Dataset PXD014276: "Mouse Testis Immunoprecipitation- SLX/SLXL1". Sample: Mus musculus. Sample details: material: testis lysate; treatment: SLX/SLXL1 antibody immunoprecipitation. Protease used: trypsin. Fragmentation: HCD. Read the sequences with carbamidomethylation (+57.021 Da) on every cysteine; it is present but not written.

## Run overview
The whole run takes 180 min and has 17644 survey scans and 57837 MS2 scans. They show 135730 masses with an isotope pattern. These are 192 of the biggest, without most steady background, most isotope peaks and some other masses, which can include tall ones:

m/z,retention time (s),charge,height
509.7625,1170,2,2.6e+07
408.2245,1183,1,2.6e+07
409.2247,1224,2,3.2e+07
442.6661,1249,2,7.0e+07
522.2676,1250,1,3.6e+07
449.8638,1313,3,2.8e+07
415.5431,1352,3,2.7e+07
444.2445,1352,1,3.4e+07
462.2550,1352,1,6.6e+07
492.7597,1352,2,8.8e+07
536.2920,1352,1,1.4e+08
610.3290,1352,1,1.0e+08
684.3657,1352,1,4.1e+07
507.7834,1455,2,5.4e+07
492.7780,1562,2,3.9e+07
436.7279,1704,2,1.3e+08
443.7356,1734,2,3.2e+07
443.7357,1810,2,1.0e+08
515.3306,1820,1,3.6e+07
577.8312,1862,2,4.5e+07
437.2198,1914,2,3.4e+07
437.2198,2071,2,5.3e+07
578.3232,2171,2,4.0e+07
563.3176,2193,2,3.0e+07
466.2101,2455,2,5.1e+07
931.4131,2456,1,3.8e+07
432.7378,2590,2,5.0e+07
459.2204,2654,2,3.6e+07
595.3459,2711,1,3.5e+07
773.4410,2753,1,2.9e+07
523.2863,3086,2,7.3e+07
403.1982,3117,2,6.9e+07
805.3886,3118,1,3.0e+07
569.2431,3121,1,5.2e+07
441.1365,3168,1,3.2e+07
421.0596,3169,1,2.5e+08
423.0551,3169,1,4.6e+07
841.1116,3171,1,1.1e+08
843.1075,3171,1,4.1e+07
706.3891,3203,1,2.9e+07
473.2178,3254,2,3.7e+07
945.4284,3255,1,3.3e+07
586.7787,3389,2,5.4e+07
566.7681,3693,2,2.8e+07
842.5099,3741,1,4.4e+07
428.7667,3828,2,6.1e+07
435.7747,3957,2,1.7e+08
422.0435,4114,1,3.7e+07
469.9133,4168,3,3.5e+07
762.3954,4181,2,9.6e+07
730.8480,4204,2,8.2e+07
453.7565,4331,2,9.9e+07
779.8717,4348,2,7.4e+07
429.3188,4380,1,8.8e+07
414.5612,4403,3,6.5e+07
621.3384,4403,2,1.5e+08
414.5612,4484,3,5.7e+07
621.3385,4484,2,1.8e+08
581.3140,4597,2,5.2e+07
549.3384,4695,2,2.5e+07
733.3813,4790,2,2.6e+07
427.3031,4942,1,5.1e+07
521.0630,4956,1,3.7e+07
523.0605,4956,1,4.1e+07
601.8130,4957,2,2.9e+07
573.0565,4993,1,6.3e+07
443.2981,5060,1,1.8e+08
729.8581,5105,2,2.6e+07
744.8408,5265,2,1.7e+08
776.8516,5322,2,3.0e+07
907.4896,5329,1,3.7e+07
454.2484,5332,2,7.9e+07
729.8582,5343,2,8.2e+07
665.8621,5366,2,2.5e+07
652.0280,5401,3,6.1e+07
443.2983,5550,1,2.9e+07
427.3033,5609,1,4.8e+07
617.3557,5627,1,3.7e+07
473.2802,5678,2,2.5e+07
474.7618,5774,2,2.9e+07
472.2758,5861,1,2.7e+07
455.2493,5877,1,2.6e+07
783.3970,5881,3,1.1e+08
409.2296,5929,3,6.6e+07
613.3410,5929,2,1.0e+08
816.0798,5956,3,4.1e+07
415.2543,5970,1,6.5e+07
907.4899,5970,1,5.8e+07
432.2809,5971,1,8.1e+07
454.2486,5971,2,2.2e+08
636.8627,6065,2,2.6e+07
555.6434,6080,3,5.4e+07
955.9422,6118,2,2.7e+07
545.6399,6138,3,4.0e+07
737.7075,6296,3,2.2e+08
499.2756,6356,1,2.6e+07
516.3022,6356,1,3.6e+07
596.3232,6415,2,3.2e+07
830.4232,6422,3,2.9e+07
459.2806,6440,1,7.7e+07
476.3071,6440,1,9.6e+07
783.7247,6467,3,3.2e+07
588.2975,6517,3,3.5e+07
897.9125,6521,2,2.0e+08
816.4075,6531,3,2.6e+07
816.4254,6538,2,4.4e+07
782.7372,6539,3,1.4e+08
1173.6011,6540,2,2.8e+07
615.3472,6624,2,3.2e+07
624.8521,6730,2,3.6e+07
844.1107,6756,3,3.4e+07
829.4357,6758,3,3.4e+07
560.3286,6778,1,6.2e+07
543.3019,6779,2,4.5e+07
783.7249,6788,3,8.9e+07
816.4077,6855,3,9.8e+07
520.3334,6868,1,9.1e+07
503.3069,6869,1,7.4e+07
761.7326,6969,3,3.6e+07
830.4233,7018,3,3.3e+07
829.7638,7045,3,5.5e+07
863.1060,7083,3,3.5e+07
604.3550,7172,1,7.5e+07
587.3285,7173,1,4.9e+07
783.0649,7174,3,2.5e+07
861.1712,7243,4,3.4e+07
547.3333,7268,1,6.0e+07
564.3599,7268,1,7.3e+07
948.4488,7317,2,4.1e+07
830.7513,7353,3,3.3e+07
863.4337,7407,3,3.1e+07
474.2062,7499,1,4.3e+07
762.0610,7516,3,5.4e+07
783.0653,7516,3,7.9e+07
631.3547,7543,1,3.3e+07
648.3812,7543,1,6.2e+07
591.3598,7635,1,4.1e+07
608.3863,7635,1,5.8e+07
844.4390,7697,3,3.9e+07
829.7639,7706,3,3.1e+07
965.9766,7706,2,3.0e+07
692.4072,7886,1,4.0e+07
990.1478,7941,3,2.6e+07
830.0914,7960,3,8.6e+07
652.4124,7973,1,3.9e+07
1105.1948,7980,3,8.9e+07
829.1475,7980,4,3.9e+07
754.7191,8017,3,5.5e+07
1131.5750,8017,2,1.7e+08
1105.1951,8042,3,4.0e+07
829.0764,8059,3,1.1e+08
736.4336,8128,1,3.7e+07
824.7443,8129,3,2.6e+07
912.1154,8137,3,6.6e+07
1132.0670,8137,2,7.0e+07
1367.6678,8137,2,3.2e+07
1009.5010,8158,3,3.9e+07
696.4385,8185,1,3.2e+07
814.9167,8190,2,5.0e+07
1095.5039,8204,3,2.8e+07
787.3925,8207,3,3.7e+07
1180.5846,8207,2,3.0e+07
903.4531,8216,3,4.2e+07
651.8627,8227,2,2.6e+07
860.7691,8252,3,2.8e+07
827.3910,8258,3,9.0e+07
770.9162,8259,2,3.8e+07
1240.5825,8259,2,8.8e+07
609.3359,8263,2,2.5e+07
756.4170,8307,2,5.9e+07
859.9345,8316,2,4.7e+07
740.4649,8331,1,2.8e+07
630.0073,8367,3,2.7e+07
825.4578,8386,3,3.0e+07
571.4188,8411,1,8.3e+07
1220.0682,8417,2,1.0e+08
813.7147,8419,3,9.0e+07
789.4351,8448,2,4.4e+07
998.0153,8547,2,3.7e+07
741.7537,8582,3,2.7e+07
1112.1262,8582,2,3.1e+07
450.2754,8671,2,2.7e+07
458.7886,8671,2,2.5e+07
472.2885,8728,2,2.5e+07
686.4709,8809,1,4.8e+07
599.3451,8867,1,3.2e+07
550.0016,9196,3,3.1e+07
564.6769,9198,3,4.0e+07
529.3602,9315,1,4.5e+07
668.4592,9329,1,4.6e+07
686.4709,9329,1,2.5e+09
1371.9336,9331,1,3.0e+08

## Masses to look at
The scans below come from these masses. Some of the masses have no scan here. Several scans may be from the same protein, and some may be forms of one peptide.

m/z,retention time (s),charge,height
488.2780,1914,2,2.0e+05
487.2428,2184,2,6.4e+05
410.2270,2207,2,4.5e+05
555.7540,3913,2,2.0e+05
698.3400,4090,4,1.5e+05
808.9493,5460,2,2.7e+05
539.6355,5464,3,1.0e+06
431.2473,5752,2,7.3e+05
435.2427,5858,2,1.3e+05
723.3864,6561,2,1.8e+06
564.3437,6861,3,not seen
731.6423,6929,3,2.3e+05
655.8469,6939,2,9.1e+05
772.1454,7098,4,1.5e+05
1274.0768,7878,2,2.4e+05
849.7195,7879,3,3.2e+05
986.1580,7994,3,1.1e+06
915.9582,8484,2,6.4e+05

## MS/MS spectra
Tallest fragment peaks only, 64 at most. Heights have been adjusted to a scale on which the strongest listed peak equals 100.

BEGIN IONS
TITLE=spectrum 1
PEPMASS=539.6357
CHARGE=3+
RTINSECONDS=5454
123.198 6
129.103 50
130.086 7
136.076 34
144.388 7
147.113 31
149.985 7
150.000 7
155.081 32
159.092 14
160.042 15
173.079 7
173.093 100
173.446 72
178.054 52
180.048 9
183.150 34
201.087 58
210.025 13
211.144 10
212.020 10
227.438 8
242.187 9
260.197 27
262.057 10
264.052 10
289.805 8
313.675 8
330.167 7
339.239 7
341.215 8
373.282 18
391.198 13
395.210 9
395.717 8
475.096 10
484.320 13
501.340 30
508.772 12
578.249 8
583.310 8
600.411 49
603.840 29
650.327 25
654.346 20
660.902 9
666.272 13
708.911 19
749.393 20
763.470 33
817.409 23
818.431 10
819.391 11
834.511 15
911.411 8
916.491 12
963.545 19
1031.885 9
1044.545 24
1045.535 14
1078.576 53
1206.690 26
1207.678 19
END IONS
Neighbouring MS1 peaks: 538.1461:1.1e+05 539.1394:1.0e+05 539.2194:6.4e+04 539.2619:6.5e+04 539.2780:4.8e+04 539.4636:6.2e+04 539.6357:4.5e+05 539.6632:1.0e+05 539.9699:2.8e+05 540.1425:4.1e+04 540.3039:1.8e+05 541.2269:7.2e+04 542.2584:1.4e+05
Peptide: AEPLKDEAYVQILK - very strong, 99%
Protein: Unconventional myosin-VIIa (Myo7a, P97479)
Annotation: 147.113 y1 | 260.197 y2 | 373.282 y3 | 501.340 y4 | 600.411 y5 | 763.470 y6 | 834.511 y7 | 963.545 y8 | 1078.576 y9 | 603.840 y10(2+) | 708.911 y12(2+) | 201.087 b2 | 654.346 b6 | 129.103 y1-H2O | 130.086 y1-NH3 | 242.187 y2-H2O | 484.320 y4-NH3 | 173.093 a2 | 183.150 int. PL-CO | 211.144 int. PL | 339.239 int. PLK | 391.198 int. YVQ | 583.310 int. PLKDE | 136.076 immonium Y

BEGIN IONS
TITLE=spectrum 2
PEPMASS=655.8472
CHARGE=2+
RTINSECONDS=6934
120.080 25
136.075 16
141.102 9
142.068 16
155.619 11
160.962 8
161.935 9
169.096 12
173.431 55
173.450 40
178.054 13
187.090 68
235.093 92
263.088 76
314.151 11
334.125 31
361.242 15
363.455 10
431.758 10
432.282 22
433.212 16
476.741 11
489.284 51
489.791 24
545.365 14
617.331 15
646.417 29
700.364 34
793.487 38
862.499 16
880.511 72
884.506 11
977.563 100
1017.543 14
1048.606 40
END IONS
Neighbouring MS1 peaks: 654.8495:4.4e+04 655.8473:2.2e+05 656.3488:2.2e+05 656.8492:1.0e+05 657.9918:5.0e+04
Peptide: MMAPSFTLATIK - very strong, 99%
Protein: Unconventional myosin-VIIa (Myo7a, P97479)
Annotation: 361.242 y3 | 432.282 y4 | 545.365 y5 | 646.417 y6 | 793.487 y7 | 880.511 y8 | 977.563 y9 | 489.284 y9(2+) | 1048.606 y10 | 263.088 b2 | 334.125 b3 | 862.499 y8-H2O | 431.758 y8-H2O(2+) | 235.093 a2 | 141.102 int. AP-CO | 169.096 int. AP | 617.331 int. PSFTLA | 120.080 immonium F

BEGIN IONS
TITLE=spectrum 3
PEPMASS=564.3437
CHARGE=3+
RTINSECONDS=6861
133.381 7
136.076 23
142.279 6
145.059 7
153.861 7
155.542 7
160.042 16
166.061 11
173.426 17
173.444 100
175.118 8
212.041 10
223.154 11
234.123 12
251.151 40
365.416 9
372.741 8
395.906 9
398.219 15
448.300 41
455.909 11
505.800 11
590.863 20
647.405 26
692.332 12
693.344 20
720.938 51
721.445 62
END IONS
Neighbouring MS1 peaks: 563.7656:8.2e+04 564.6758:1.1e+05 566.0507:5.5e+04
Peptide: LHFIIGN[Deamidated]GILRPALR - strong, 90%
Protein: Unconventional myosin-VIIa (Myo7a, P97479)
Annotation: 175.118 y1 | 448.300 y8(2+) | 590.863 y11(2+) | 647.405 y12(2+) | 720.938 y13(2+) | 251.151 b2 | 398.219 b3 | 223.154 a2 | 721.445 y13(2+) M+1

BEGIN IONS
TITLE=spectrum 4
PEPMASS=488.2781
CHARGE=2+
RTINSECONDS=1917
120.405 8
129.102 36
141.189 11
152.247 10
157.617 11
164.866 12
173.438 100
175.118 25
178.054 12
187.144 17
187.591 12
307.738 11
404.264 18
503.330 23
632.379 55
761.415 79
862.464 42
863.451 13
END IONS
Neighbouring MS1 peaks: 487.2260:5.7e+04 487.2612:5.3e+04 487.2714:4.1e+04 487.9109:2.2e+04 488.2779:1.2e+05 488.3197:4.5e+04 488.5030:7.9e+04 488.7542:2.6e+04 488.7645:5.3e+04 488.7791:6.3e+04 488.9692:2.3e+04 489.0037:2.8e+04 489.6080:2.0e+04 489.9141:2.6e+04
Peptide: LTEEVTKR - very strong, 99%
Protein: Unconventional myosin-VIIa (Myo7a, P97479)
Annotation: 175.118 y1 | 404.264 y3 | 503.330 y4 | 632.379 y5 | 761.415 y6 | 862.464 y7 | 187.144 a2

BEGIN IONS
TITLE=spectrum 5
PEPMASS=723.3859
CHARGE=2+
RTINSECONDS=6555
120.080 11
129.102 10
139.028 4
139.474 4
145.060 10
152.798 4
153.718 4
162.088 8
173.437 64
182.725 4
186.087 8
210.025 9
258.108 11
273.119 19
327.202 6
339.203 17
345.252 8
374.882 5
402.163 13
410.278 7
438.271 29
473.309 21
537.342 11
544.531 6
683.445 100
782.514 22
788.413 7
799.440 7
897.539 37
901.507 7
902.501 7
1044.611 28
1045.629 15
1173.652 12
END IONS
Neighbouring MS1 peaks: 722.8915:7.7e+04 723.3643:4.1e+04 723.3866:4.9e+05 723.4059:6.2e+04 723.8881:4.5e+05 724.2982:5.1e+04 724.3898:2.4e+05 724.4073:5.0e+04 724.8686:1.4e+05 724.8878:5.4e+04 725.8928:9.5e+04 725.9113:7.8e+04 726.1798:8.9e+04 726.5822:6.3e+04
Peptide: SGQEFDVPIGAVVK - very strong, 99%
Protein: Unconventional myosin-VIIa (Myo7a, P97479)
Annotation: 345.252 y3 | 473.309 y5 | 683.445 y7 | 782.514 y8 | 897.539 y9 | 1044.611 y10 | 1173.652 y11 | 145.060 b2 | 273.119 b3 | 402.163 b4 | 129.102 y1-H2O | 186.087 int. GQ | 258.108 int. QE | 327.202 int. GAVV | 339.203 int. PIGA | 438.271 int. PIGAV | 537.342 int. PIGAVV | 120.080 immonium F

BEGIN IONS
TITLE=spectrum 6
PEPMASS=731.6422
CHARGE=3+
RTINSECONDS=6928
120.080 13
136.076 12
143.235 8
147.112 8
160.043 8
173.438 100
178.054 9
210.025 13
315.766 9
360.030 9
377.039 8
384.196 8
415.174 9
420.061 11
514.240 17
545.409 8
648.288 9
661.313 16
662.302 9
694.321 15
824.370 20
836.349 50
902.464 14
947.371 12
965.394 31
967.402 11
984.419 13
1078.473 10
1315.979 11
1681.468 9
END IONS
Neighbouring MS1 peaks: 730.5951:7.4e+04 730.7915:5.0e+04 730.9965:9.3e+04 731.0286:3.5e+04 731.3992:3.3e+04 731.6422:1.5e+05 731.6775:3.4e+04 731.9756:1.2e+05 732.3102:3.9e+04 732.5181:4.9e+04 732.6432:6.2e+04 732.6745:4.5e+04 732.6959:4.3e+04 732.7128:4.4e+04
Peptide: NYHVFYCMLEGMNEEEK - very strong, 99%
Protein: Unconventional myosin-VIIa (Myo7a, P97479)
Annotation: 147.112 y1 | 648.288 y5 | 836.349 y7 | 965.394 y8 | 1078.473 y9 | 415.174 b3 | 514.240 b4 | 661.313 b5 | 824.370 b6 | 984.419 b7 | 947.371 y8-H2O | 120.080 immonium F | 136.076 immonium Y

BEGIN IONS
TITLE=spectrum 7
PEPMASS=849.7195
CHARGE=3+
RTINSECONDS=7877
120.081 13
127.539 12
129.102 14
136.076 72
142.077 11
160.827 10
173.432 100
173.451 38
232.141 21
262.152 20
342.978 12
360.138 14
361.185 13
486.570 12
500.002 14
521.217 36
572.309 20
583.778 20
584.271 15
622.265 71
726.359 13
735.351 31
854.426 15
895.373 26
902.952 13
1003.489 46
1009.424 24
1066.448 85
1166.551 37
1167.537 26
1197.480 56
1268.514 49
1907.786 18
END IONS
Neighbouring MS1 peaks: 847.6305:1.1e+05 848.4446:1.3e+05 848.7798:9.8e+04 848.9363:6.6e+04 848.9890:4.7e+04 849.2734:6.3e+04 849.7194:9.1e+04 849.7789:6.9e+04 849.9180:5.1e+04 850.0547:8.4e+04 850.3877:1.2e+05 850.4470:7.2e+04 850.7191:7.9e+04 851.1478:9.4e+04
Peptide: LGLGQAADYNYLAMGNCITCEGR - very strong, 99%
Protein: Unconventional myosin-VIIa (Myo7a, P97479)
Annotation: 232.141 y2 | 361.185 y3 | 521.217 y4 | 622.265 y5 | 735.351 y6 | 895.373 y7 | 1009.424 y8 | 1066.448 y9 | 1197.480 y10 | 1268.514 y11 | 1003.489 b10 | 1166.551 b11 | 136.076 immonium Y

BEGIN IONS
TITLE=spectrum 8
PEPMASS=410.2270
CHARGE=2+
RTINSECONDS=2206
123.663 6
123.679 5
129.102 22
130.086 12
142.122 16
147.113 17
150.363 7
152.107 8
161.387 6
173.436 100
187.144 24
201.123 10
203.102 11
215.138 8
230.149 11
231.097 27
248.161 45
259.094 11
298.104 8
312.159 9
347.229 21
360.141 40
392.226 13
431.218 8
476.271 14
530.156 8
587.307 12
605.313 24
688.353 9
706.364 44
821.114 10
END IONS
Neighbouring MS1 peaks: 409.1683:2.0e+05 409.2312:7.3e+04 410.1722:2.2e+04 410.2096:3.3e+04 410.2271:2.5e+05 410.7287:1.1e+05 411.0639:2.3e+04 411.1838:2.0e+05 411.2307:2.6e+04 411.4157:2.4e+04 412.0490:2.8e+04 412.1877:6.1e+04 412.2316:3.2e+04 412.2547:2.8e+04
Compared with scan 4, the neutral mass is about 156.10 Da lighter. Moved by the same mass: that scan's y3 to 248.161 (y2 here), y4 to 347.229 (y3 here), y5 to 476.271 (y4 here), y6 to 605.313 (y5 here), y7 to 706.364 (y6 here).
Peptide: LTEEVTK - very strong, 99%
Protein: Unconventional myosin-VIIa (Myo7a, P97479)
Annotation: 147.113 y1 | 248.161 y2 | 347.229 y3 | 476.271 y4 | 605.313 y5 | 706.364 y6 | 215.138 b2 | 129.102 y1-H2O | 130.086 y1-NH3 | 230.149 y2-H2O | 587.307 y5-H2O | 688.353 y6-H2O | 187.144 a2 | 201.123 int. VT | 203.102 int. TE-CO | 231.097 int. TE | 259.094 int. EE | 360.141 int. TEE

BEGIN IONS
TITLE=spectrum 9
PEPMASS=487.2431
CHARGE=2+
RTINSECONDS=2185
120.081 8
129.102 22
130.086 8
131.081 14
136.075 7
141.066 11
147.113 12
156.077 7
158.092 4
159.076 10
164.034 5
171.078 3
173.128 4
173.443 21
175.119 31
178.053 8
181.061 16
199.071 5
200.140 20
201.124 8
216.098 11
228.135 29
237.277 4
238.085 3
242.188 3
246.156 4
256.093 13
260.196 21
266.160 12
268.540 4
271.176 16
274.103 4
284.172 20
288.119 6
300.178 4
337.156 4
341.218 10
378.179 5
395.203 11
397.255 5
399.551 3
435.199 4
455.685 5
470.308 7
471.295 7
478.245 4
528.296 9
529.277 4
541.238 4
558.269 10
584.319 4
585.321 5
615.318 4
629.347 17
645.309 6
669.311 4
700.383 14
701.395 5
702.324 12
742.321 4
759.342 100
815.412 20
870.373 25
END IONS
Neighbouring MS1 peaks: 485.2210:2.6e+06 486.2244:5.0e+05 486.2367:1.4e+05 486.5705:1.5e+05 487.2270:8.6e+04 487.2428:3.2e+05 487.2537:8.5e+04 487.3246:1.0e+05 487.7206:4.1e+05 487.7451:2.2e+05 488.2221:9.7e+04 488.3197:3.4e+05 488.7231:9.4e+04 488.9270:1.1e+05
Peptide: GTDATMLHK - very strong, 99%
Protein: Unconventional myosin-VIIa (Myo7a, P97479)
Annotation: 147.113 y1 | 284.172 y2 | 397.255 y3 | 528.296 y4 | 629.347 y5 | 700.383 y6 | 815.412 y7 | 159.076 b2 | 274.103 b3 | 129.102 y1-H2O | 130.086 y1-NH3 | 266.160 y2-H2O | 141.066 b2-H2O | 256.093 b3-H2O | 131.081 a2 | 288.119 int. TDA
Looks chimeric with: SQGGSYGYR/2 at m/z 487.72, with 175.119 y1 | 216.098 b2 | 395.203 y3 | 558.269 y4 | 702.324 y6 | 759.342 y7

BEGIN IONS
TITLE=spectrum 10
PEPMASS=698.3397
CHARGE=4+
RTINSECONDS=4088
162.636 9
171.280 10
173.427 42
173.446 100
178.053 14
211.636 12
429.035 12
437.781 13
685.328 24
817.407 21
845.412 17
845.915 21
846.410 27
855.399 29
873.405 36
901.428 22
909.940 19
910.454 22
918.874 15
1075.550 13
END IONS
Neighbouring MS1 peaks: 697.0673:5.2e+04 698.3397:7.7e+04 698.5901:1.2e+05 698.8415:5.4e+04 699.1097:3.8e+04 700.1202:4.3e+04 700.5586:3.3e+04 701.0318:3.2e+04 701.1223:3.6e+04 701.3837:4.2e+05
Peptide: RLNDGESTVQGNSMLEDRPTSNLEK - weak, 60%; other - weak, 40%
Protein: Unconventional myosin-VIIa (Myo7a, P97479), if the peptide is right
Annotation: 817.407 y14(2+) | 845.915 y15(2+) | 909.940 y16(2+) | 685.328 b6 | 873.405 b8 | 901.428 y16-NH3(2+) | 855.399 b8-H2O | 845.412 a8 | 846.410 y15(2+) M+1

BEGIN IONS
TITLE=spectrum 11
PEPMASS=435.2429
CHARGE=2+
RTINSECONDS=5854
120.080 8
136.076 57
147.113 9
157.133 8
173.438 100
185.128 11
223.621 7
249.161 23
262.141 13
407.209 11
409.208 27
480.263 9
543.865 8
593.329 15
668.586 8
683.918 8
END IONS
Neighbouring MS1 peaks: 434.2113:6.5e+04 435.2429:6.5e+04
Peptide: YIALFDK - moderate, 80%; YLALFDK - very weak, 15%
Protein: Unconventional myosin-VIIa (Myo7a, P97479)
Annotation under the best match: 147.113 y1 | 262.141 y2 | 409.208 y3 | 593.329 y5 | 249.161 a2 | 157.133 int. IA-CO | 185.128 int. IA | 120.080 immonium F | 136.076 immonium Y

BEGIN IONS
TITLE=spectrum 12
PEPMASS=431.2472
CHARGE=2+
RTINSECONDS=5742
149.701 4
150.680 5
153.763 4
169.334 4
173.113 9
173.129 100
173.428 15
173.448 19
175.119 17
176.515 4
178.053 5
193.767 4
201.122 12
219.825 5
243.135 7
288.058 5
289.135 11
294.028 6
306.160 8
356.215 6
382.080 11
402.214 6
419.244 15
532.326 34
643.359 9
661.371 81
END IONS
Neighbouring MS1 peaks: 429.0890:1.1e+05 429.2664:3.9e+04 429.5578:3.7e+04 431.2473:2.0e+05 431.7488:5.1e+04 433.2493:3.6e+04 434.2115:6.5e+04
Peptide: SLELLMR - very strong, 99%
Protein: Unconventional myosin-VIIa (Myo7a, P97479)
Annotation: 175.119 y1 | 306.160 y2 | 419.244 y3 | 532.326 y4 | 661.371 y5 | 201.122 b2 | 289.135 y2-NH3 | 402.214 y3-NH3 | 643.359 y5-H2O | 173.129 a2 | 243.135 int. LE | 356.215 int. LEL

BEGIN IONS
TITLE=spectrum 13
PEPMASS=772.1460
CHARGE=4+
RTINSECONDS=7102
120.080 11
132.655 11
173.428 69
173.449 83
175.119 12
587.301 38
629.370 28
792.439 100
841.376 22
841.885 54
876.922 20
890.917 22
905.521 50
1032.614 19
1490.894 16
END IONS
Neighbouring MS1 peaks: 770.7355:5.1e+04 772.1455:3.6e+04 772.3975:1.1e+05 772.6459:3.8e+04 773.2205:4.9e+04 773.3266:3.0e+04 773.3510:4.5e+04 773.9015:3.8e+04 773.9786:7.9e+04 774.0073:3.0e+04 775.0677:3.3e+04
Peptide: KEVFTPWHNPSEDNVATNLIYQQVVR picked at isotope +1 - weak, 60%; other - weak, 40%
Protein: Unconventional myosin-VIIa (Myo7a, P97479), if the peptide is right
Annotation: 175.119 y1 | 629.370 y5 | 792.439 y6 | 905.521 y7 | 841.376 b14(2+) | 890.917 b15(2+) | 120.080 immonium F | 841.885 b14(2+) M+1

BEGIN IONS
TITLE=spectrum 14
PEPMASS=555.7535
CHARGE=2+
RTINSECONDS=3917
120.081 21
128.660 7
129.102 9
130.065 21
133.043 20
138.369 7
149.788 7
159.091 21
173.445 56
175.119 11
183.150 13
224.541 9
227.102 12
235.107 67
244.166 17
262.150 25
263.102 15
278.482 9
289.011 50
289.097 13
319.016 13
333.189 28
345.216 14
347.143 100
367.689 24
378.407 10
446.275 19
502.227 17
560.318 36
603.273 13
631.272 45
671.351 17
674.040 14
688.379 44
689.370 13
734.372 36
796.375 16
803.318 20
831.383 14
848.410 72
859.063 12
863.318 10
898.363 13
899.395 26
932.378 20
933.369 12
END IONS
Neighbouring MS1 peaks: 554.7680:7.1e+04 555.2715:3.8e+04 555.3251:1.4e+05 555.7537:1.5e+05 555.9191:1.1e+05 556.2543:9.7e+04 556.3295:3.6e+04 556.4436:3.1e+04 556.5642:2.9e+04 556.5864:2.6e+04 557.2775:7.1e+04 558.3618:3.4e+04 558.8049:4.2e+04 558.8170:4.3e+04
Peptide: DFCQNIASR - very strong, 99%
Protein: Unconventional myosin-VIIa (Myo7a, P97479)
Annotation: 175.119 y1 | 262.150 y2 | 333.189 y3 | 446.275 y4 | 560.318 y5 | 688.379 y6 | 848.410 y7 | 263.102 b2 | 671.351 y6-NH3 | 831.383 y7-NH3 | 235.107 a2 | 120.081 immonium F | 133.043 immonium C(cam)
Looks chimeric with: SREEEWDPEYTPK/3 at m/z 555.92, with 244.166 y2 | 345.216 y3 | 502.227 b4 | 631.272 b5 | 734.372 y6 | 932.378 b7

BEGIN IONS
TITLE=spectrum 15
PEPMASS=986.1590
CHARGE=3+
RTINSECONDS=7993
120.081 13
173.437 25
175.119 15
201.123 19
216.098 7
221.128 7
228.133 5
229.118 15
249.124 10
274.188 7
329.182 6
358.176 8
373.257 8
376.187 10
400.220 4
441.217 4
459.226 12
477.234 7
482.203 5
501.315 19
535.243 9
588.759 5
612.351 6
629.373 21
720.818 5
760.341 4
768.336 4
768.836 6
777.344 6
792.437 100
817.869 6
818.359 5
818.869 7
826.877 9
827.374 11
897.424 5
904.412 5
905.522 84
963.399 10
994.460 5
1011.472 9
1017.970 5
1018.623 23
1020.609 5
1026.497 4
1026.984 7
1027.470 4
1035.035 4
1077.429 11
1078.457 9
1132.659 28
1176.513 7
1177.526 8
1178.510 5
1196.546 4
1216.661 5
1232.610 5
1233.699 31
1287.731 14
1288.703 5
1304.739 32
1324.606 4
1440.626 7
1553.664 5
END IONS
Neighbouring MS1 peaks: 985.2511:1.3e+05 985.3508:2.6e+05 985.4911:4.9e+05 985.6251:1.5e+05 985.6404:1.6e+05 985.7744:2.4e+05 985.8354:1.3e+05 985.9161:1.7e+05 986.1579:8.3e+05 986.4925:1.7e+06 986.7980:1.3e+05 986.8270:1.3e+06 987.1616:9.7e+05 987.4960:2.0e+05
Peptide: EVFTPWHNPSEDNVATNLIYQQVVR - very strong, 99%
Protein: Unconventional myosin-VIIa (Myo7a, P97479)
Annotation: 175.119 y1 | 274.188 y2 | 373.257 y3 | 501.315 y4 | 629.373 y5 | 792.437 y6 | 905.522 y7 | 1018.623 y8 | 1132.659 y9 | 1233.699 y10 | 1304.739 y11 | 229.118 b2 | 376.187 b3 | 477.234 b4 | 897.424 b7 | 1011.472 b8 | 1324.606 b11 | 1553.664 b13 | 777.344 b13(2+) | 826.877 b14(2+) | 1026.497 b18(2+) | 612.351 y5-NH3 | 1216.661 y10-NH3 | 1287.731 y11-NH3 | 358.176 b3-H2O | 459.226 b4-H2O | 994.460 b8-NH3 | 1177.526 b10-H2O | 1178.510 b10-NH3 | 768.336 b13-H2O(2+) | 768.836 b13-NH3(2+) | 817.869 b14-H2O(2+) | 818.359 b14-NH3(2+) | 904.412 b16-NH3(2+) | 1017.970 b18-NH3(2+) | 201.123 a2 | 216.098 int. TN | 221.128 int. FT-CO | 228.133 int. NL | 249.124 int. FT | 329.182 int. TNL | 400.220 int. ATNL | 535.243 int. PWHN | 120.081 immonium F | 827.374 b14(2+) M+1

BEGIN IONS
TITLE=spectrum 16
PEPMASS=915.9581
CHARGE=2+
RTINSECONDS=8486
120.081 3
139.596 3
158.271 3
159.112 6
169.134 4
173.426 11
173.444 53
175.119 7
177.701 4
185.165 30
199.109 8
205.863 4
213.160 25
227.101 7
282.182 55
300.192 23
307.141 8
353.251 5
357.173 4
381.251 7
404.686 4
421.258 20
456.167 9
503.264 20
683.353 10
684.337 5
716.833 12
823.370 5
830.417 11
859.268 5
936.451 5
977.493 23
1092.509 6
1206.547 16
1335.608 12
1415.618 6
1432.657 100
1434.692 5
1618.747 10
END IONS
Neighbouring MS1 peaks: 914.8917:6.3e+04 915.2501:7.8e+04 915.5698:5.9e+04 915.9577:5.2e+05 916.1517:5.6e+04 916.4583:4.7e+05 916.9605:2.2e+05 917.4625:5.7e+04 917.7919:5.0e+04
Peptide: VISVPENDFFFDFVR - very strong, 99%
Protein: Unconventional myosin-VIIa (Myo7a, P97479)
Annotation: 175.119 y1 | 421.258 y3 | 683.353 y5 | 830.417 y6 | 977.493 y7 | 1092.509 y8 | 1206.547 y9 | 1335.608 y10 | 1432.657 y11 | 716.833 y11(2+) | 1618.747 y13 | 213.160 b2 | 300.192 b3 | 1415.618 y11-NH3 | 282.182 b3-H2O | 381.251 b4-H2O | 185.165 a2 | 199.109 int. PE-CO | 227.101 int. PE | 120.081 immonium F

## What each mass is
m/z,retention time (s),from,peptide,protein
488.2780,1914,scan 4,LTEEVTKR,Myo7a
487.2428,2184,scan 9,GTDATMLHK,Myo7a
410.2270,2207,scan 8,LTEEVTK,Myo7a
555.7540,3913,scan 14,DFCQNIASR,Myo7a
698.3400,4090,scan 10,RLNDGESTVQGNSMLEDRPTSNLEK (uncertain),"Myo7a, if the peptide is right"
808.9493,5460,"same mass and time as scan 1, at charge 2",AEPLKDEAYVQILK,Myo7a
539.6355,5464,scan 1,AEPLKDEAYVQILK,Myo7a
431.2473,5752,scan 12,SLELLMR,Myo7a
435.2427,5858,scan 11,YIALFDK (I or L uncertain),Myo7a
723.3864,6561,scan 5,SGQEFDVPIGAVVK,Myo7a
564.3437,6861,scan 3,LHFIIGN[Deamidated]GILRPALR,Myo7a
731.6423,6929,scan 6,NYHVFYCMLEGMNEEEK,Myo7a
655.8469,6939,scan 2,MMAPSFTLATIK,Myo7a
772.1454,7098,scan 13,KEVFTPWHNPSEDNVATNLIYQQVVR picked at isotope +1 (uncertain),"Myo7a, if the peptide is right"
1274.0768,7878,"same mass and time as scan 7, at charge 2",LGLGQAADYNYLAMGNCITCEGR,Myo7a
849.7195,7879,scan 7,LGLGQAADYNYLAMGNCITCEGR,Myo7a
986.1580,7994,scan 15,EVFTPWHNPSEDNVATNLIYQQVVR,Myo7a
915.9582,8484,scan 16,VISVPENDFFFDFVR,Myo7a

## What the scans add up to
- Scans 1, 2, 3, 4, 5, 6, 7, 8, 9, 11, 12, 14, 15 and 16: 14 peptides of Unconventional myosin-VIIa (Myo7a, P97479). These scans cover residues 16-29, 251-267, 270-292, 519-527, 617-623, 1122-1129, 1154-1168, 1302-1308, 1349-1373, 1565-1576, 1806-1819, 1926-1934 and 1953-1967 of its 2215 residues. Scans 10 and 13 may belong here too.